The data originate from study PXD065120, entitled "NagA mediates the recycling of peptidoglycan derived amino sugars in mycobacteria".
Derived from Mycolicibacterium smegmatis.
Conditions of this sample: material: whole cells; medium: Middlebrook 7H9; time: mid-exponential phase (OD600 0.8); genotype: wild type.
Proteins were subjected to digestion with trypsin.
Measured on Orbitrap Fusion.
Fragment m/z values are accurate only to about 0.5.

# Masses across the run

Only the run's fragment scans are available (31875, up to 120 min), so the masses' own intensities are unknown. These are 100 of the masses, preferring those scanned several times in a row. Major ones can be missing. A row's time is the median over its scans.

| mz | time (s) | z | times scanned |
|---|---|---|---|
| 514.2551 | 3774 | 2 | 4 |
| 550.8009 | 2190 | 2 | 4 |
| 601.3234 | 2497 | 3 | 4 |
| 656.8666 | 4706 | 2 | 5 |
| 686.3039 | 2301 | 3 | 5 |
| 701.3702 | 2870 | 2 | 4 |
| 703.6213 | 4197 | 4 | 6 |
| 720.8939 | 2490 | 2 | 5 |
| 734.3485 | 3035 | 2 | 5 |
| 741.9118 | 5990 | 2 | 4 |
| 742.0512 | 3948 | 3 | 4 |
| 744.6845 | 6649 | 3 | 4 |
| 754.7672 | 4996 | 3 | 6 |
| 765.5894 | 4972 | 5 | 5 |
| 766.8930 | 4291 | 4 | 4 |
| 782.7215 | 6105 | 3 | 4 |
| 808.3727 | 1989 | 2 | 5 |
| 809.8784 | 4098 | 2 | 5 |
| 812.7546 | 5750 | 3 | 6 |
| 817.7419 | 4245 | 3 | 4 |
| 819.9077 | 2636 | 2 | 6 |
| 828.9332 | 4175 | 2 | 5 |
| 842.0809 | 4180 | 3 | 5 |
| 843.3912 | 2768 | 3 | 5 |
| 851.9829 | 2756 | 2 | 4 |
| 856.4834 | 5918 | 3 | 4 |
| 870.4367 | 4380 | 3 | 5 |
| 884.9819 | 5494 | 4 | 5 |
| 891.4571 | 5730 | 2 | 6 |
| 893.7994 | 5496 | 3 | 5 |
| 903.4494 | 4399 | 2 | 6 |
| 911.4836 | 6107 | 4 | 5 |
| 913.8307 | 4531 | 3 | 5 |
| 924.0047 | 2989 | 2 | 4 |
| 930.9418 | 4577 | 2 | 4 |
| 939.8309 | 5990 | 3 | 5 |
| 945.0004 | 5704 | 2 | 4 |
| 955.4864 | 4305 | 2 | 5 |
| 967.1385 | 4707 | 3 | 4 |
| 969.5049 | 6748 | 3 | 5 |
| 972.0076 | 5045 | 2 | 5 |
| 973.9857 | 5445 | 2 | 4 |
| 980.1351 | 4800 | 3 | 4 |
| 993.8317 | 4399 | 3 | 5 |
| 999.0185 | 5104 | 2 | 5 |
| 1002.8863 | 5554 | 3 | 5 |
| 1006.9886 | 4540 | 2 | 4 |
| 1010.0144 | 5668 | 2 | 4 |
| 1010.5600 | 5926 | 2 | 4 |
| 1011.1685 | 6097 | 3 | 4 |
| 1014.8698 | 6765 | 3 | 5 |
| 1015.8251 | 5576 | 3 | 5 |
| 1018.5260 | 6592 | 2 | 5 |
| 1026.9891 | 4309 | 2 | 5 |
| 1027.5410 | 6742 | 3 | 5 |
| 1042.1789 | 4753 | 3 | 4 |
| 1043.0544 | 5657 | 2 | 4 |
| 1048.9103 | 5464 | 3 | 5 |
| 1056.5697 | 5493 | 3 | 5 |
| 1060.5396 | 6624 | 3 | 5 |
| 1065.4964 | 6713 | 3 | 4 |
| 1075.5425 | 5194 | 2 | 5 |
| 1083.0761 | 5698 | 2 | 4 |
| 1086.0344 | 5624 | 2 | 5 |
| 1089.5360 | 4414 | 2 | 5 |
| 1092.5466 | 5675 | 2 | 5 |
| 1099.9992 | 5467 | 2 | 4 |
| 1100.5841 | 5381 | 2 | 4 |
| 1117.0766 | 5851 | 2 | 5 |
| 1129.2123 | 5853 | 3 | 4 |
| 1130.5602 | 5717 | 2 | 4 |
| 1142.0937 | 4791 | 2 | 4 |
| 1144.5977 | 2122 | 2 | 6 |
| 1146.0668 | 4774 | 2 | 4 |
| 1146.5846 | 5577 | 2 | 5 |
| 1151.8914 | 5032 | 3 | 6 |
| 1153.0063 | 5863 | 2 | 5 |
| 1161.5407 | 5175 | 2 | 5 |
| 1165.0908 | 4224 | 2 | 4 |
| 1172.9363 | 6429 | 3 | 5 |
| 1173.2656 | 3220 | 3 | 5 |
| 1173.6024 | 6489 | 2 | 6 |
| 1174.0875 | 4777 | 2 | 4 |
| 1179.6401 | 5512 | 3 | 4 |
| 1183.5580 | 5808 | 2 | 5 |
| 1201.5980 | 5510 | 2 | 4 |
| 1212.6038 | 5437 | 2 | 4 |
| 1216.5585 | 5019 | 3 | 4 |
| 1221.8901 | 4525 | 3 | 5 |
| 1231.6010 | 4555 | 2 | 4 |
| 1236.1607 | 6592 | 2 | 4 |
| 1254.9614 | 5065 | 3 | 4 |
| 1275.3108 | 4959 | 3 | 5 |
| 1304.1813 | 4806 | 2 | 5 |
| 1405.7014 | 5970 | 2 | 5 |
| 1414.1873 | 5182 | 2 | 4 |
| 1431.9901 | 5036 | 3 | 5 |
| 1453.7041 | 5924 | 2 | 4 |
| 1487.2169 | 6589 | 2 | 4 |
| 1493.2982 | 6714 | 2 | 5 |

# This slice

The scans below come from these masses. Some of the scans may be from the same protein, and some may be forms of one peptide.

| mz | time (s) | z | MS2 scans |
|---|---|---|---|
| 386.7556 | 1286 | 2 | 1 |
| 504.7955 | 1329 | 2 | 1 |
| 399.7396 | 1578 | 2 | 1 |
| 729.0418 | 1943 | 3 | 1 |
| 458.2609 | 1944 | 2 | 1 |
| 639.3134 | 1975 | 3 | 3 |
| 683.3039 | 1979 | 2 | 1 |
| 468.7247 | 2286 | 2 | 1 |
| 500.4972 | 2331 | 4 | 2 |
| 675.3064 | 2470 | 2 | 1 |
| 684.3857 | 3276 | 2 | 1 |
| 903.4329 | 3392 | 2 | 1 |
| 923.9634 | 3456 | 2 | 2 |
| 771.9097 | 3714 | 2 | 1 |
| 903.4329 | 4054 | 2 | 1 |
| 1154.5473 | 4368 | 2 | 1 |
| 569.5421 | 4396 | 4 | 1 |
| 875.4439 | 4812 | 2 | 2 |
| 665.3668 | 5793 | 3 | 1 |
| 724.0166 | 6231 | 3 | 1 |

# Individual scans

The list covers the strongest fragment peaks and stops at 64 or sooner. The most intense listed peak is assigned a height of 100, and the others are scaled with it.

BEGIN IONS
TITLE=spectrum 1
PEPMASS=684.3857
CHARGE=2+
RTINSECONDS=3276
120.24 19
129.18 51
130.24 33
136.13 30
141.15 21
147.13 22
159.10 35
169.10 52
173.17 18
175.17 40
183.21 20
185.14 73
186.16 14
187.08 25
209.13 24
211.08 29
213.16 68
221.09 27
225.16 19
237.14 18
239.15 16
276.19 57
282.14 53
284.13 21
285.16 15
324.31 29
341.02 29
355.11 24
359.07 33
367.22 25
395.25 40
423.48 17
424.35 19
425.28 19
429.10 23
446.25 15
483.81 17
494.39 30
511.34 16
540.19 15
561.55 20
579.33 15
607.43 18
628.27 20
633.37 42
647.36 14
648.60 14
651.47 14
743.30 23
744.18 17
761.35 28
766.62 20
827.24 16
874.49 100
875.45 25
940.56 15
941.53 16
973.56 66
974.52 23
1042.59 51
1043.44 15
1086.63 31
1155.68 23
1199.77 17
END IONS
Fragment assignments: y8 at 874.49 | y9 at 973.56 | y2 at 276.19 | b3 at 282.14 | b2 at 169.10 | y6 at 633.37 | b4 at 395.25 | y1 at 175.17 | y10 at 1086.63 | b5 at 494.39 | y7 at 761.35 | y8 M+1 at 875.45 | a4 at 367.22 | y9 M+1 at 974.52 | a2 at 141.15 | b6 at 607.43 | y11 at 1199.77
Candidates, best first:
1) APLLVIQGANDTR, 0.99

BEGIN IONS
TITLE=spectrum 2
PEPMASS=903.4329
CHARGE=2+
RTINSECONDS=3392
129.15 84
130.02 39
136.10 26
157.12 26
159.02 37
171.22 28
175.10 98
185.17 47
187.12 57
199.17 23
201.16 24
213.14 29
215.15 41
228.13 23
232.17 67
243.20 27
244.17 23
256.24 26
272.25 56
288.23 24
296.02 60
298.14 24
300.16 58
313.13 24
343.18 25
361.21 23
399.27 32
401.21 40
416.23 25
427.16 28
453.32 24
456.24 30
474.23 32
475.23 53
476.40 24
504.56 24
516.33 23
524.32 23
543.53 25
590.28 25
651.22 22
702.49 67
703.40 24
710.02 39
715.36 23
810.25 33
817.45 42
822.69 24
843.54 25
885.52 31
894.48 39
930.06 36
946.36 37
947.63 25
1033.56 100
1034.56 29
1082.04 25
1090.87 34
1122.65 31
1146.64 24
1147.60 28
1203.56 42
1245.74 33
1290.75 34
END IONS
Fragment assignments: y1 at 175.10 | b3 at 300.16 | a3 at 272.25 | a2 at 215.15 | b4 at 401.21 | b2 at 243.20 | y1-H2O at 157.12 | y5 at 651.22
Candidates, best first:
1) EIGTIPSDVTAASEMER, 0.90

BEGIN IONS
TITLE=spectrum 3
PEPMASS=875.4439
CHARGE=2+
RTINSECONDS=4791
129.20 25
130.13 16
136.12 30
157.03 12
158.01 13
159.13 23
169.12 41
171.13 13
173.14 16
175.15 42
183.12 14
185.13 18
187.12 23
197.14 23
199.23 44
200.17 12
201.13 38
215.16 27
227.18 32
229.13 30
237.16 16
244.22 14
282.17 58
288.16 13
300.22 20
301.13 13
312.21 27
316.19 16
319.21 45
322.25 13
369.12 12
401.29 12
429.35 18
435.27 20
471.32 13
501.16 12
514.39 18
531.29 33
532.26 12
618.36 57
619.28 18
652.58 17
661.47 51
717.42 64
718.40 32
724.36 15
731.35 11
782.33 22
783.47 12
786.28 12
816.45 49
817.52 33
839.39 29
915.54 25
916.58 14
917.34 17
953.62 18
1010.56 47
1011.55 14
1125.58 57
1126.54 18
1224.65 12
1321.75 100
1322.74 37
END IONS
Fragment assignments: y12 at 1321.75 | b3-H2O at 282.17 | y10 at 1125.58 | y12 2+ at 661.47 | y9 at 1010.56 | y1 at 175.15 | b2 at 201.13 | y12 M+1 at 1322.74 | imm. Y at 136.12 | y7 at 839.39 | y6 at 782.33 | y3 at 435.27 | b3 at 300.22 | y8 at 953.62 | b4 at 429.35 | y10 M+1 at 1126.54 | a2 at 173.14 | b2-H2O at 183.12 | y9 M+1 at 1011.55 | y2 at 288.16 | a4 at 401.29 | y11 at 1224.65 | y6 M+1 at 783.47
Candidates, best first:
1) LSVEPVDGNGPSYFLR, 0.99

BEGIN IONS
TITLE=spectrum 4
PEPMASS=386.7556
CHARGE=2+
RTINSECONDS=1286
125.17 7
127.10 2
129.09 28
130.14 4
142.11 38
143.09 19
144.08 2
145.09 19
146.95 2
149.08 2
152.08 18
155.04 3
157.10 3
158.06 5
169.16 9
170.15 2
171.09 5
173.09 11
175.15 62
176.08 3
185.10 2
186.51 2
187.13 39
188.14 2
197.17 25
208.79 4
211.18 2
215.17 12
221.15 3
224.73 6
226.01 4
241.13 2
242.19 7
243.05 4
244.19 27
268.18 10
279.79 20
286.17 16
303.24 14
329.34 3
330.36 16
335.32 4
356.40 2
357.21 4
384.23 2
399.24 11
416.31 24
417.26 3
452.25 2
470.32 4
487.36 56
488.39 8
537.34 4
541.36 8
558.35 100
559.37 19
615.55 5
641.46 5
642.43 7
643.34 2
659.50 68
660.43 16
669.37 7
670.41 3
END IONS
Fragment assignments: y5 at 558.35 | y6 at 659.50 | y1 at 175.15 | y4 at 487.36 | a2 at 187.13 | y4 2+ at 244.19 | b2-H2O at 197.17 | y3 at 416.31 | y5 2+ at 279.79 | y5 M+1 at 559.37 | b3 at 286.17 | y6 M+1 at 660.43 | y6 2+ at 330.36 | y2 at 303.24 | b2 at 215.17 | y3-NH3 at 399.24 | b3-H2O at 268.18 | y5-NH3 at 541.36 | y4 M+1 at 488.39 | y6-NH3 at 642.43 | y6-H2O at 641.46 | y1-NH3 at 158.06 | b4 at 357.21 | y3 M+1 at 417.26 | y1-H2O at 157.10 | y6-NH3 M+1 at 643.34
Candidates, best first:
1) LTAALKR, 0.99

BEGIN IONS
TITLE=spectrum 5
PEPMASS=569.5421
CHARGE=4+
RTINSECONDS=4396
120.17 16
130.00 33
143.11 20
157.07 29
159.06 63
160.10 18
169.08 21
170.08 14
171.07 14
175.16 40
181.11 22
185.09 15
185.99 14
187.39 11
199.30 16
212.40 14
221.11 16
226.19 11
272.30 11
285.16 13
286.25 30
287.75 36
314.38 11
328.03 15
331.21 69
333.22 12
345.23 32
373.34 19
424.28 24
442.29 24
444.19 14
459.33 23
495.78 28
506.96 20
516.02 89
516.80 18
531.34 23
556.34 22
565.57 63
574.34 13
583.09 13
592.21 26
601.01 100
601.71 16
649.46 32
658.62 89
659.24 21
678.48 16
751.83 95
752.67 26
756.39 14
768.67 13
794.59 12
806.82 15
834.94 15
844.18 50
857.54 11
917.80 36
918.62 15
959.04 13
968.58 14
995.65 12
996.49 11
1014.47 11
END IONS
Fragment assignments: y10 2+ at 601.01 | y12 2+ at 751.83 | y8 2+ at 516.02 | y11 2+ at 658.62 | y2 at 331.21 | imm. W at 159.06 | y14 2+ at 844.18 | y1 at 175.16 | y15 2+ at 917.80 | y4 2+ at 287.75 | y5 2+ at 345.23 | b2 or y1-H2O at 157.07 | b5-H2O at 424.28 | b5 at 442.29 | y7 2+ at 459.33 | y4-H2O at 556.34 | imm. F at 120.17 | b8-H2O at 756.39 | y4 at 574.34 | b3-H2O at 226.19
Candidates, best first:
1) VGSPTFGQWDAVLLDDKDRR, 0.99

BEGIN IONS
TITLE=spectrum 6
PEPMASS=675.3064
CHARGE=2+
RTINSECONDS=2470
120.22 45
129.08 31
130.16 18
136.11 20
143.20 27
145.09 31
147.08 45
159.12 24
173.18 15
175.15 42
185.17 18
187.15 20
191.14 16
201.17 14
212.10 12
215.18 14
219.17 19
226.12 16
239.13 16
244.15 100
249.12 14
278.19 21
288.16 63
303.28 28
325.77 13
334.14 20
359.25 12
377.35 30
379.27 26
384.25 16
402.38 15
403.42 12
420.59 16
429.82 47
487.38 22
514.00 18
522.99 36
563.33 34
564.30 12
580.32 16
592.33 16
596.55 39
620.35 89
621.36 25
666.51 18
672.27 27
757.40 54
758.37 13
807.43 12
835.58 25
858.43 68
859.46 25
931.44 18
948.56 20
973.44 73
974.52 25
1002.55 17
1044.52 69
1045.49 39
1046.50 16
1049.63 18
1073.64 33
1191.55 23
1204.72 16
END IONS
Fragment assignments: y5 at 620.35 | y8 at 973.44 | y9 at 1044.52 | y7 at 858.43 | b3-H2O at 288.16 | y6 at 757.40 | y7 2+ at 429.82 | imm. F at 120.22 | y1 at 175.15 | y10 2+ at 596.55 | y9 M+1 at 1045.49 | y9 2+ at 522.99 | y4 at 563.33 | y3 or b4 at 377.35 | y6 2+ at 379.27 | y5 M+1 at 621.36 | y7 M+1 at 859.46 | y8 M+1 at 974.52 | y10 at 1191.55 | y8 2+ or b9 2+ at 487.38 | a3 at 278.19 | prec-H2O 2+ at 666.51 | y6 M+1 at 758.37 | b4-H2O or y3-H2O at 359.25 | y4 M+1 at 564.30
Candidates, best first:
1) GTFADTHGWMAR, 0.99

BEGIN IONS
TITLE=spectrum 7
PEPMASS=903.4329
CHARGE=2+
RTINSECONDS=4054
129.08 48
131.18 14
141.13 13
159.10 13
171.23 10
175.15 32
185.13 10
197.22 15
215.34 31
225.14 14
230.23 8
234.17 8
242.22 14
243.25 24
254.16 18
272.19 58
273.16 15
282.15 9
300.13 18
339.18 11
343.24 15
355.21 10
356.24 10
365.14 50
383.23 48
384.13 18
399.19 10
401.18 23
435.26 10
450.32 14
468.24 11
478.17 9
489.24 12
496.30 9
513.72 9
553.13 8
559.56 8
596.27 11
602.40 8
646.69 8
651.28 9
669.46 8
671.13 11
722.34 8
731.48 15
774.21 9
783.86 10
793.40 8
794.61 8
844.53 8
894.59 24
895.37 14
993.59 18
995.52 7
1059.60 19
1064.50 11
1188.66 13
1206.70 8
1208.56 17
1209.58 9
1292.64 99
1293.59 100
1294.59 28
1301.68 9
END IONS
The same precursor as scan 2, but 11 min later. Shared peaks include scan 2's b2, b3, b4, y1 and y5.
Fragment assignments: y12 M+1 at 1293.59 | y12 at 1292.64 | a3 at 272.19 | b4-H2O at 383.23 | y1 at 175.15 | a2 at 215.34 | b2 at 243.25 | b4 at 401.18 | b3 at 300.13 | b4-H2O M+1 at 384.13 | y9 at 993.59 | b2-H2O at 225.14 | y3 at 435.26 | b5-H2O at 496.30 | y5 at 651.28 | b3-H2O at 282.15 | y7 at 793.40 | y6 at 722.34 | y12 2+ at 646.69 | b10-H2O at 995.52
Candidates, best first:
1) EIGTIPSDVTAASEMER, 0.99

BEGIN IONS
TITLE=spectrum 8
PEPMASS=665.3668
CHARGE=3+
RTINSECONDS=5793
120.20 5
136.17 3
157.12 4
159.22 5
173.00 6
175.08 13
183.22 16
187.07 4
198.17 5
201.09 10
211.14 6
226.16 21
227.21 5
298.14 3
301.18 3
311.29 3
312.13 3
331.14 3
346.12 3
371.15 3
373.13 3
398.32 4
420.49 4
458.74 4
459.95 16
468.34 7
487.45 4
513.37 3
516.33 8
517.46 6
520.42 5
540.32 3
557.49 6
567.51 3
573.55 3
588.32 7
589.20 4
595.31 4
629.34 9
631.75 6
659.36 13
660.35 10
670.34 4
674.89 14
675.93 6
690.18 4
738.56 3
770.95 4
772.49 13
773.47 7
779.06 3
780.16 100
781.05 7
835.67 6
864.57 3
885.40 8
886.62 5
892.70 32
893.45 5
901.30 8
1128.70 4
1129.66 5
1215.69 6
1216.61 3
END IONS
Fragment assignments: y13 2+ at 780.16 | y15 2+ at 892.70 | a2 at 183.22 | y7 2+ at 459.95 | y11 2+ at 674.89 | prec-H2O 3+ at 659.36 | y1 at 175.08 | b6-NH3 at 629.34 | b5-NH3 at 516.33 | y4 at 468.34 | b2 at 211.14 | imm. F at 120.20 | y1-H2O at 157.12 | y3 at 371.15
Candidates, best first:
1) PLPQPISVEDFFRPPVR, 0.99

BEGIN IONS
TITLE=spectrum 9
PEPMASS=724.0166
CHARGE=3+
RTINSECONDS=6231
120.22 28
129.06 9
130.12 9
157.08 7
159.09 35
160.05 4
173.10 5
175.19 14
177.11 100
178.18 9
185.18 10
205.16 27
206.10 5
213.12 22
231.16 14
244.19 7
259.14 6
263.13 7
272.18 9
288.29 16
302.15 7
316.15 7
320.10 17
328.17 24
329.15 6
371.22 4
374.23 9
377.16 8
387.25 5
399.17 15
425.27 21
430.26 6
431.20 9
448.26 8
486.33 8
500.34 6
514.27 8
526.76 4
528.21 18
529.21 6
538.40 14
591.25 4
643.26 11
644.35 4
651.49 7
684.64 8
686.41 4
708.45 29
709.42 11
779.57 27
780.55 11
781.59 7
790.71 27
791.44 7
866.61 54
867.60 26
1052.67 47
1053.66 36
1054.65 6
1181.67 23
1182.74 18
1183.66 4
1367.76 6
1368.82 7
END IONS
Fragment assignments: a2 at 177.11 | y8 at 866.61 | y9 at 1052.67 | y9 M+1 at 1053.66 | imm. W at 159.09 | y6 at 708.45 | imm. F at 120.22 | b2 at 205.16 | y13 2+ at 790.71 | y7 at 779.57 | y8 M+1 at 867.60 | y10 at 1181.67 | y3 2+ at 213.12 | y3 at 425.27 | y10 M+1 at 1182.74 | b3 at 320.10 | y2 at 288.29 | y1 at 175.19 | y4 at 538.40 | y6 M+1 at 709.42 | y7 M+1 at 780.55 | y11 2+ at 684.64 | b9-H2O 2+ at 486.33 | b4 at 377.16 | a5 at 448.26 | y1-H2O at 157.08 | b3-H2O at 302.15 | y5 at 651.49 | y11 at 1367.76 | y9 2+ at 526.76 | b6 at 591.25
Candidates, best first:
1) GFDGVDPDWEWSAGLLHLR, 0.99

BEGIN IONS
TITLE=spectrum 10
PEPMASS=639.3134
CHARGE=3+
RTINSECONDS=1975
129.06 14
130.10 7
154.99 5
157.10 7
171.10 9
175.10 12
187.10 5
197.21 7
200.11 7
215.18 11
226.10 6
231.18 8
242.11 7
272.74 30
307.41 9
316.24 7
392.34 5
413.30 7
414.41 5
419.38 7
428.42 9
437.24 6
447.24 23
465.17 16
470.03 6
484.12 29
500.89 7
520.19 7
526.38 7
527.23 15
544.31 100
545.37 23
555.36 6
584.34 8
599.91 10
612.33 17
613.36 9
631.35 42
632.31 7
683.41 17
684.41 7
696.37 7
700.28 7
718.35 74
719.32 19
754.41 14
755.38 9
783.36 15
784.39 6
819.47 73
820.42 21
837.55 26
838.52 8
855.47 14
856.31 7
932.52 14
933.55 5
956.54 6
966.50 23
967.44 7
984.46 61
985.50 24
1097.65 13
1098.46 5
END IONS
Fragment assignments: y5 at 544.31 | y7 at 718.35 | y8 at 819.47 | b11 at 984.46 | y6 at 631.35 | y5 2+ at 272.74 | b11 M+1 at 985.50 | y5 M+1 at 545.37 | b11-H2O at 966.50 | y4 at 447.24 | y8 M+1 at 820.42 | y7 M+1 at 719.32 | b8 at 683.41 | b7 at 612.33 | b6 at 465.17 | y5-NH3 at 527.23 | b2 at 129.06 | b9 at 754.41 | b10 at 855.47 | y9 at 932.52 | b12 at 1097.65 | y1 at 175.10 | b13 2+ at 599.91 | b10 2+ at 428.42 | a7 at 584.34 | b8 M+1 at 684.41 | b10 M+1 at 856.31 | y7-H2O at 700.28 | y6 M+1 at 632.31 | b11-H2O M+1 at 967.44 | y6 2+ at 316.24 | b3 at 200.11 | y5-H2O at 526.38 | y1-H2O at 157.10 | b10-H2O 2+ at 419.38 | a6 at 437.24 | b12 M+1 at 1098.46 | y9 M+1 at 933.55
Candidates, best first:
1) GAAAGHFAATEITSSPGSQR, 0.99

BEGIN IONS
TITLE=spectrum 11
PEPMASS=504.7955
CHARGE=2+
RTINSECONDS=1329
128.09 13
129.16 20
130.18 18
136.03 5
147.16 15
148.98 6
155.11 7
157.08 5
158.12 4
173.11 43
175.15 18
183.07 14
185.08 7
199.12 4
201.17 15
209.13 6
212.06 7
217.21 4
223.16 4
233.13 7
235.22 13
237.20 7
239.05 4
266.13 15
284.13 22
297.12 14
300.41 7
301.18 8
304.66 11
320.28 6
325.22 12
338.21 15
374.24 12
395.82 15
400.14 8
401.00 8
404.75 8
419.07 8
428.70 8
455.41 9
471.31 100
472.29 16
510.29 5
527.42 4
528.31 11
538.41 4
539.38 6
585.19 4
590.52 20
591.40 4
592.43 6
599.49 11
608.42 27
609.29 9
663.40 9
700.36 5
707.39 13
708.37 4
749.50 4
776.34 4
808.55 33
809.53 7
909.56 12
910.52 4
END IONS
Fragment assignments: y5 at 471.31 | a2 at 173.11 | y8 at 808.55 | y6 at 608.42 | b3-H2O at 284.13 | y1-H2O at 129.16 | y5 M+1 at 472.29 | y8-H2O 2+ at 395.82 | b2 at 201.17 | y1 at 147.16 | b2-H2O at 183.07 | y7 at 707.39 | y4 at 374.24 | y9 at 909.56 | y6 2+ at 304.66 | y6 M+1 at 609.29 | y9 2+ at 455.41 | y8 2+ at 404.75 | y8 M+1 at 809.53 | b8 at 749.50 | y7 M+1 at 708.37 | b5 at 538.41 | y9 M+1 at 910.52
Candidates, best first:
1) VTTVHPGGIK, 0.99

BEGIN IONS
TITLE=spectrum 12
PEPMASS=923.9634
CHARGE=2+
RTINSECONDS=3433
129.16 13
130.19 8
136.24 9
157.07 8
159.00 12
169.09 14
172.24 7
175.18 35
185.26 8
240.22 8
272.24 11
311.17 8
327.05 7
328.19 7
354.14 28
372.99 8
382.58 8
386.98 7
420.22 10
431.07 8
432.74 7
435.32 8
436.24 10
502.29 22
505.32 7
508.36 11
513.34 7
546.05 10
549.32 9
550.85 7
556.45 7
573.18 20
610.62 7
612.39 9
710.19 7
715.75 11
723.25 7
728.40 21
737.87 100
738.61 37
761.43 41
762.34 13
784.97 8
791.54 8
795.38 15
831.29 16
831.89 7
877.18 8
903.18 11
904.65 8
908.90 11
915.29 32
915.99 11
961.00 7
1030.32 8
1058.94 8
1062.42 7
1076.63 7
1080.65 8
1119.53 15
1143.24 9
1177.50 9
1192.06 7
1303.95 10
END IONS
Fragment assignments: y14 2+ at 737.87 | y1 at 175.18 | prec-H2O 2+ at 915.29 | y5 at 502.29 | y7 at 728.40 | y16 2+ at 831.29 | b10 at 1119.53 | y15 2+ at 795.38 | b6-H2O at 612.39 | y1-H2O at 157.07 | b2-H2O at 240.22 | y4 at 431.07 | b3 at 372.99 | y10-H2O 2+ at 550.85
Candidates, best first:
1) WADGSIVSFRPEANAAR, 0.90

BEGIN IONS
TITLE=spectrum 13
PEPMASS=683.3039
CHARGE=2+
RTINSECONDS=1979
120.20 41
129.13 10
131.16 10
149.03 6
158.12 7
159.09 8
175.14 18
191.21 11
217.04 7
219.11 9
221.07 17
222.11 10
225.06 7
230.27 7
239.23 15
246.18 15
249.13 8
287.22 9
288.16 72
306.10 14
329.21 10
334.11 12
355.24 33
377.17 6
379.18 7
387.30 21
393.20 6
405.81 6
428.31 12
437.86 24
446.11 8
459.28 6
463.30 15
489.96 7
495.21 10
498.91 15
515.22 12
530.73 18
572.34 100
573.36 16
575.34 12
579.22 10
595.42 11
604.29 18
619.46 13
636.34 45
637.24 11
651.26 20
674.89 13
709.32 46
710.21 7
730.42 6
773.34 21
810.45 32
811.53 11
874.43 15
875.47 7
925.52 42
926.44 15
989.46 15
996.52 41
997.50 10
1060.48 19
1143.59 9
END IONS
Compared with scan 6, the neutral mass is about 15.99 Da heavier. Shared peaks include scan 6's y1. Shifted by that mass, divided by the ion's charge: that scan's y4 to 579.22, y5 to 636.34, y6 to 773.34, y6 2+ to 387.30, y7 to 874.43.
Fragment assignments: b3-H2O at 288.16 | y5 at 636.34 | imm. F at 120.20 | y7 2+ at 437.86 | y6 at 773.34 | y6 2+ at 387.30 | y9 at 1060.48 | y10 2+ at 604.29 | y1 at 175.14 | y9 2+ at 530.73 | y7 at 874.43 | y8 at 989.46 | y2 at 246.18 | b3 at 306.10 | b6-H2O at 575.34 | y5 M+1 at 637.24 | y4 at 579.22 | y8 2+ at 495.21 | a2 at 131.16 | y1-NH3 at 158.12 | y7 M+1 at 875.47 | b4 at 377.17 | b7 at 730.42 | y3 at 393.20
Candidates, best first:
1) GTFADTHGWM[+15.9949]AR, 0.99

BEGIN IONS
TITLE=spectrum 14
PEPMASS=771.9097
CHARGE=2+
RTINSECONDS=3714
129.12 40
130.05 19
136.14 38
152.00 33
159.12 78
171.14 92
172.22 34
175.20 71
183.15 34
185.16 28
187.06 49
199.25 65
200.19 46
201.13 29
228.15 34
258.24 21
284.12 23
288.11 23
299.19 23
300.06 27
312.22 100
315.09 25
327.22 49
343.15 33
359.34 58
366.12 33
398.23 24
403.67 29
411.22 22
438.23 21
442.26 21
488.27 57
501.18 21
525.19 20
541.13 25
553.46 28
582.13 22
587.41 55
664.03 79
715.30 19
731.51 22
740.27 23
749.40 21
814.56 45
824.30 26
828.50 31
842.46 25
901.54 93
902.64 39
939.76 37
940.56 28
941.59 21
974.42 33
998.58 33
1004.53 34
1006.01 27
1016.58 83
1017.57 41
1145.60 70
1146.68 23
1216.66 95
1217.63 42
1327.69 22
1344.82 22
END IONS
Fragment assignments: y11 at 1216.66 | a2 at 171.14 | y9 at 1016.58 | y1 at 175.20 | y10 at 1145.60 | b2 at 199.25 | y3 at 359.34 | y4 at 488.27 | y5 at 587.41 | b3 at 327.22 | y7 at 814.56 | y11 M+1 at 1217.63 | y9 M+1 at 1017.57 | b4 at 398.23 | y10 M+1 at 1146.68 | a3 at 299.19 | y2 at 288.11 | y12 at 1344.82 | y12-NH3 at 1327.69
Candidates, best first:
1) VVQAESDNLVEALR, 0.99

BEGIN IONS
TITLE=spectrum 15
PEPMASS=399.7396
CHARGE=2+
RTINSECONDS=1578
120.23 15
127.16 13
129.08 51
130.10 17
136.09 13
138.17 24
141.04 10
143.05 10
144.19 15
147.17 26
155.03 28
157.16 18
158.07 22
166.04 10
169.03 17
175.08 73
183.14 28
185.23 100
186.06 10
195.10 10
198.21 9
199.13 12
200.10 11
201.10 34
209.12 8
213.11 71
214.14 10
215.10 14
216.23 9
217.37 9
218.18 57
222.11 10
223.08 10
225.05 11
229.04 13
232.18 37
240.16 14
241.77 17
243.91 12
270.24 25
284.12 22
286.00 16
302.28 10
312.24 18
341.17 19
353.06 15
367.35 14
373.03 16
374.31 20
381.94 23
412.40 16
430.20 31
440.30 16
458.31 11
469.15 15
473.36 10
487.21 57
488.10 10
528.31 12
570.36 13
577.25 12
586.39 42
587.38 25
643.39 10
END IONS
Fragment assignments: a2 at 185.23 | b2 at 213.11 | y5 at 487.21 | y2 at 218.18 | y1-H2O at 129.08 | y6 at 586.39 | y2-NH3 at 201.10 | y4 at 430.20 | y1 at 147.17 | b3 at 312.24 | y5 M+1 at 488.10 | b2-H2O at 195.10
Candidates, best first:
1) VLVGPDAK, 0.99

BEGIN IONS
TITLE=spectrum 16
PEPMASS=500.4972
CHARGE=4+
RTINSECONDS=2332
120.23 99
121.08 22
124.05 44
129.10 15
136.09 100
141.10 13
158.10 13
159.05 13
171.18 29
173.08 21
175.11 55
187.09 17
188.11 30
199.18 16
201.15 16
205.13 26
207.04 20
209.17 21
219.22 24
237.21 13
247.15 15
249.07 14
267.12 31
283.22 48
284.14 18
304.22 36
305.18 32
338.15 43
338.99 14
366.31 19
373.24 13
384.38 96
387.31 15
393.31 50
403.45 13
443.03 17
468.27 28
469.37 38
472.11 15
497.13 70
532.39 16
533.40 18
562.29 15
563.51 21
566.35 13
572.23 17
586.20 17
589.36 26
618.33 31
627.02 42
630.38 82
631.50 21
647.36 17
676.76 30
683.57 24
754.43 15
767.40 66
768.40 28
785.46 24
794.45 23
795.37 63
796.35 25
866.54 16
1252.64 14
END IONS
Fragment assignments: imm. Y at 136.09 | imm. F at 120.23 | y6 2+ at 384.38 | y5 at 630.38 | y13 3+ at 497.13 | y6 at 767.40 | y1 at 175.11 | a2 at 283.22 | y11 2+ at 627.02 | y8 2+ at 469.37 | y12 2+ at 676.76 | y6 M+1 at 768.40 | y5 M+1 at 631.50 | y3 2+ at 187.09 | y7 at 866.54 | y10 2+ at 562.29 | y11 at 1252.64 | y3 at 373.24 | y1-NH3 at 158.10
Candidates, best first:
1) FYAEHVEADAVHEQVVR, 0.99

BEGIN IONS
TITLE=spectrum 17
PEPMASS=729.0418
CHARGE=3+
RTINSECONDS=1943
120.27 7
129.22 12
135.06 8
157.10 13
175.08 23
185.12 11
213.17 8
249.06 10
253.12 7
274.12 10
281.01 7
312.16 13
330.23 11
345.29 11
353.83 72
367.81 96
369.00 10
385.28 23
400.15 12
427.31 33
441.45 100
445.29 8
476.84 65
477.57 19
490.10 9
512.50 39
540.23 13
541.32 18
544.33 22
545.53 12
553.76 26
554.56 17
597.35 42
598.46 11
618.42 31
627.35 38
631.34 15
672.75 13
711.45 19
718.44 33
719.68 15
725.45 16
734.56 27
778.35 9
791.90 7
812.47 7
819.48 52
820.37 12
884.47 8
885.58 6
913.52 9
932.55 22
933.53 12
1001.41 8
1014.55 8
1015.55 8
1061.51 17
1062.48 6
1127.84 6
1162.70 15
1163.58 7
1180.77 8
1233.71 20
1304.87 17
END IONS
Relative to scan 10, the neutral mass is about 269.19 Da heavier. The peaks in common include that scan's y1, y5, y6, y7, y8 and y9.
Fragment assignments: b9 2+ at 441.45 | b8 2+ at 367.81 | b10 2+ at 476.84 | y8 at 819.48 | b7 at 597.35 | b11 2+ at 512.50 | b13 2+ at 627.35 | y7 at 718.44 | b13-H2O 2+ at 618.42 | b8 or b15 2+ at 734.56 | y1 at 175.08 | y5 at 544.33 | y9 at 932.55 | y12 at 1233.71 | y10 at 1061.51 | y13 at 1304.87 | b15-H2O 2+ at 725.45 | y6 at 631.34 | y11 at 1162.70 | b6 at 540.23 | y1-H2O at 157.10 | y9 M+1 at 933.53 | y8 M+1 at 820.37 | b7 M+1 at 598.46 | b16 2+ at 778.35 | b15 3+ at 490.10 | y11 M+1 at 1163.58 | b2-NH3 at 253.12 | b17-H2O 2+ at 812.47 | imm. F at 120.27 | y10 M+1 at 1062.48
Candidates, best first:
1) LRGAAAGHFAATEITSSPGSQR, 0.99

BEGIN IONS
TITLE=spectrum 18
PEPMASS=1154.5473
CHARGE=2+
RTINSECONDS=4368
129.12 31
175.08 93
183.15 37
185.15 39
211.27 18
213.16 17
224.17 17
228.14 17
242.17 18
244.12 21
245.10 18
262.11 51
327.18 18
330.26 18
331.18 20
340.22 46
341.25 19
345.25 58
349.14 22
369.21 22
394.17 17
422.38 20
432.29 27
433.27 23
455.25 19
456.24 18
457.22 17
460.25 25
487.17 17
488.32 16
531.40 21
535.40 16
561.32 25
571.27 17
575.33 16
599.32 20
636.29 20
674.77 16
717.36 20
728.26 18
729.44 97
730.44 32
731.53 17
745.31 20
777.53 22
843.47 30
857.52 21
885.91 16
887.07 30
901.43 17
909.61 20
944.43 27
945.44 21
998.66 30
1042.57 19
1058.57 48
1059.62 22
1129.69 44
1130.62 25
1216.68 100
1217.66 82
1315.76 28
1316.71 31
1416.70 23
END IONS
Fragment assignments: y12 at 1216.68 | y7 at 729.44 | y1 at 175.08 | y12 M+1 at 1217.66 | y3 at 345.25 | b2 at 262.11 | y10 at 1058.57 | y11 at 1129.69 | y7 M+1 at 730.44 | y8 at 843.47 | y13 at 1315.76 | y9 at 944.43 | y4 at 460.25 | y11 M+1 at 1130.62 | y5 at 561.32 | y14 at 1416.70 | y10 M+1 at 1059.62 | b3 at 349.14 | b2-H2O at 244.12 | b3-H2O at 331.18 | a7 at 717.36 | b6-NH3 at 599.32 | b7 at 745.31 | b7-NH3 at 728.26 | y3-H2O at 327.18
Candidates, best first:
1) M[+15.9949]NSGPLEFTVSANTNPATDAVR, 0.99

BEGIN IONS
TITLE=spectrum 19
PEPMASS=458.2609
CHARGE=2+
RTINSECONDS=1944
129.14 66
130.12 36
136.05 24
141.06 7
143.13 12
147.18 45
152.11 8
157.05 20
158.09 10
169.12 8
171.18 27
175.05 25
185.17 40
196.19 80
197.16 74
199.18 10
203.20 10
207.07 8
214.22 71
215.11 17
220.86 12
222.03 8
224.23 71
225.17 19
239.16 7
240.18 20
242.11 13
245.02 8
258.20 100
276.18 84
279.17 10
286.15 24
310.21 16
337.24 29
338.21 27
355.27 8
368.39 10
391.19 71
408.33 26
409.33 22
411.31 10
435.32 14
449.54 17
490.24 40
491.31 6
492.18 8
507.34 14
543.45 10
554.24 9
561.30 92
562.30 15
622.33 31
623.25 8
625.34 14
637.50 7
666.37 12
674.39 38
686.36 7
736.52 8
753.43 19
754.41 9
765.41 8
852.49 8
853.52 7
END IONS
Fragment assignments: y2-H2O at 258.20 | y5 at 561.30 | y2 at 276.18 | b2-H2O at 224.23 | y3 at 391.19 | a2 at 214.22 | y1-H2O at 129.14 | y1 at 147.18 | y4 at 490.24 | y6 at 674.39 | b6-H2O at 622.33 | b3-H2O at 337.24 | b4-H2O at 408.33 | prec-H2O 2+ at 449.54 | y5 M+1 at 562.30 | b5-H2O at 507.34 | b2 at 242.11 | b3 at 355.27 | b6-H2O M+1 at 623.25 | y4 M+1 at 491.31
Candidates, best first:
1) QLIAVDEK, 0.99

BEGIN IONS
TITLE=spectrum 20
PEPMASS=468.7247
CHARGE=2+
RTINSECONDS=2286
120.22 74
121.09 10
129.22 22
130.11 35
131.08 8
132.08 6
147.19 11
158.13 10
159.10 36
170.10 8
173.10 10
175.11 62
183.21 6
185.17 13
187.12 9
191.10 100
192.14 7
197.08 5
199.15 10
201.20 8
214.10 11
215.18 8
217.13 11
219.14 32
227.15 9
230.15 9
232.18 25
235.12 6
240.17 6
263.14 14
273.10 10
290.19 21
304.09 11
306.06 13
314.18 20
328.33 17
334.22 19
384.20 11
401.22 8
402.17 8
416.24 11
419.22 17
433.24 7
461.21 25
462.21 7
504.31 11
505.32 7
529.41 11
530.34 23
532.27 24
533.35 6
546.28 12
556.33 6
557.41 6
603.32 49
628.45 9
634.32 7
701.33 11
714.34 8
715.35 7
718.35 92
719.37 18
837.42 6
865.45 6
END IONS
Fragment assignments: a2 at 191.10 | y6 at 718.35 | imm. F at 120.22 | y1 at 175.11 | y5 at 603.32 | b2 at 219.14 | y4 at 532.27 | y2 at 290.19 | b3 at 334.22 | y6 M+1 at 719.37 | y3 at 419.22 | y6-NH3 at 701.33 | y1-NH3 at 158.13 | y2-NH3 at 273.10 | b2-H2O at 201.20 | y3-H2O at 401.22 | y7 2+ at 433.24 | y4 M+1 at 533.35 | y7 at 865.45
Candidates, best first:
1) AFDALEDR, 0.99

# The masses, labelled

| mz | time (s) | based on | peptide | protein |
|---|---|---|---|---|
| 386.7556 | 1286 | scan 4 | LTAALKR | Iron-containing redox enzyme family protein (A0QTA7) |
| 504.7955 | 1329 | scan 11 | VTTVHPGGIK | Putative oxidoreductase SadH (I7FJ79) |
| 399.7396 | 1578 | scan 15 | VLVGPDAK | Putative oxidoreductase SadH (I7FJ79) |
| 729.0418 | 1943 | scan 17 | LRGAAAGHFAATEITSSPGSQR | Iron-containing redox enzyme family protein (A0QTA7) |
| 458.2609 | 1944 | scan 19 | QLIAVDEK | ilvE |
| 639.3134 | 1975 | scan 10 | GAAAGHFAATEITSSPGSQR | Iron-containing redox enzyme family protein (A0QTA7) |
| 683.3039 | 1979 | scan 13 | GTFADTHGWM[+15.9949]AR | ilvE |
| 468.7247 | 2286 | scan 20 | AFDALEDR | Iron-containing redox enzyme family protein (A0QTA7) |
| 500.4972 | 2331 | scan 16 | FYAEHVEADAVHEQVVR | Iron-containing redox enzyme family protein (A0QTA7) |
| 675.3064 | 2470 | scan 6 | GTFADTHGWMAR | ilvE |
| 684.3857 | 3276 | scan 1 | APLLVIQGANDTR | Peptidase (A0R3M2) |
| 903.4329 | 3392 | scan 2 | EIGTIPSDVTAASEMER | Iron-containing redox enzyme family protein (A0QTA7) |
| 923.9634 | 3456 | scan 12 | WADGSIVSFRPEANAAR | ilvE |
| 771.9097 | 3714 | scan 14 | VVQAESDNLVEALR | Peptidase (A0R3M2) |
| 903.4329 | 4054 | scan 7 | EIGTIPSDVTAASEMER | Iron-containing redox enzyme family protein (A0QTA7) |
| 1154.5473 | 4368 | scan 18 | M[+15.9949]NSGPLEFTVSANTNPATDAVR | ilvE |
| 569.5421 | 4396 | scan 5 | VGSPTFGQWDAVLLDDKDRR | rmlC |
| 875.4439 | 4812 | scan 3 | LSVEPVDGNGPSYFLR | Iron-containing redox enzyme family protein (A0QTA7) |
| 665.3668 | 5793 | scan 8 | PLPQPISVEDFFRPPVR | Peptidase (A0R3M2) |
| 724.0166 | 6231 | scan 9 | GFDGVDPDWEWSAGLLHLR | Iron-containing redox enzyme family protein (A0QTA7) |

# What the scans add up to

- Scans 1, 8 and 14: 3 peptides of Peptidase (MSMEG_5523, A0R3M2). These scans cover residues 2-18 and 552-578 of its 617 residues.
- Scans 2, 3, 4, 7, 9, 10, 16, 17 and 20: 8 peptides of Iron-containing redox enzyme family protein (MSMEG_1773, A0QTA7). These scans cover residues 67-85, 99-131, 233-261, 271-287 and 311-318 of its 340 residues.
- Scans 6, 12, 13, 18 and 19: 4 peptides of Branched-chain-amino-acid aminotransferase (ilvE, A0R066). These scans cover residues 1-22, 85-101, 125-132 and 355-366 of its 368 residues.
- Scans 11 and 15: 2 peptides of Putative oxidoreductase SadH (MSMEI_4926, I7FJ79). These scans cover residues 182-191 and 240-247 of its 274 residues.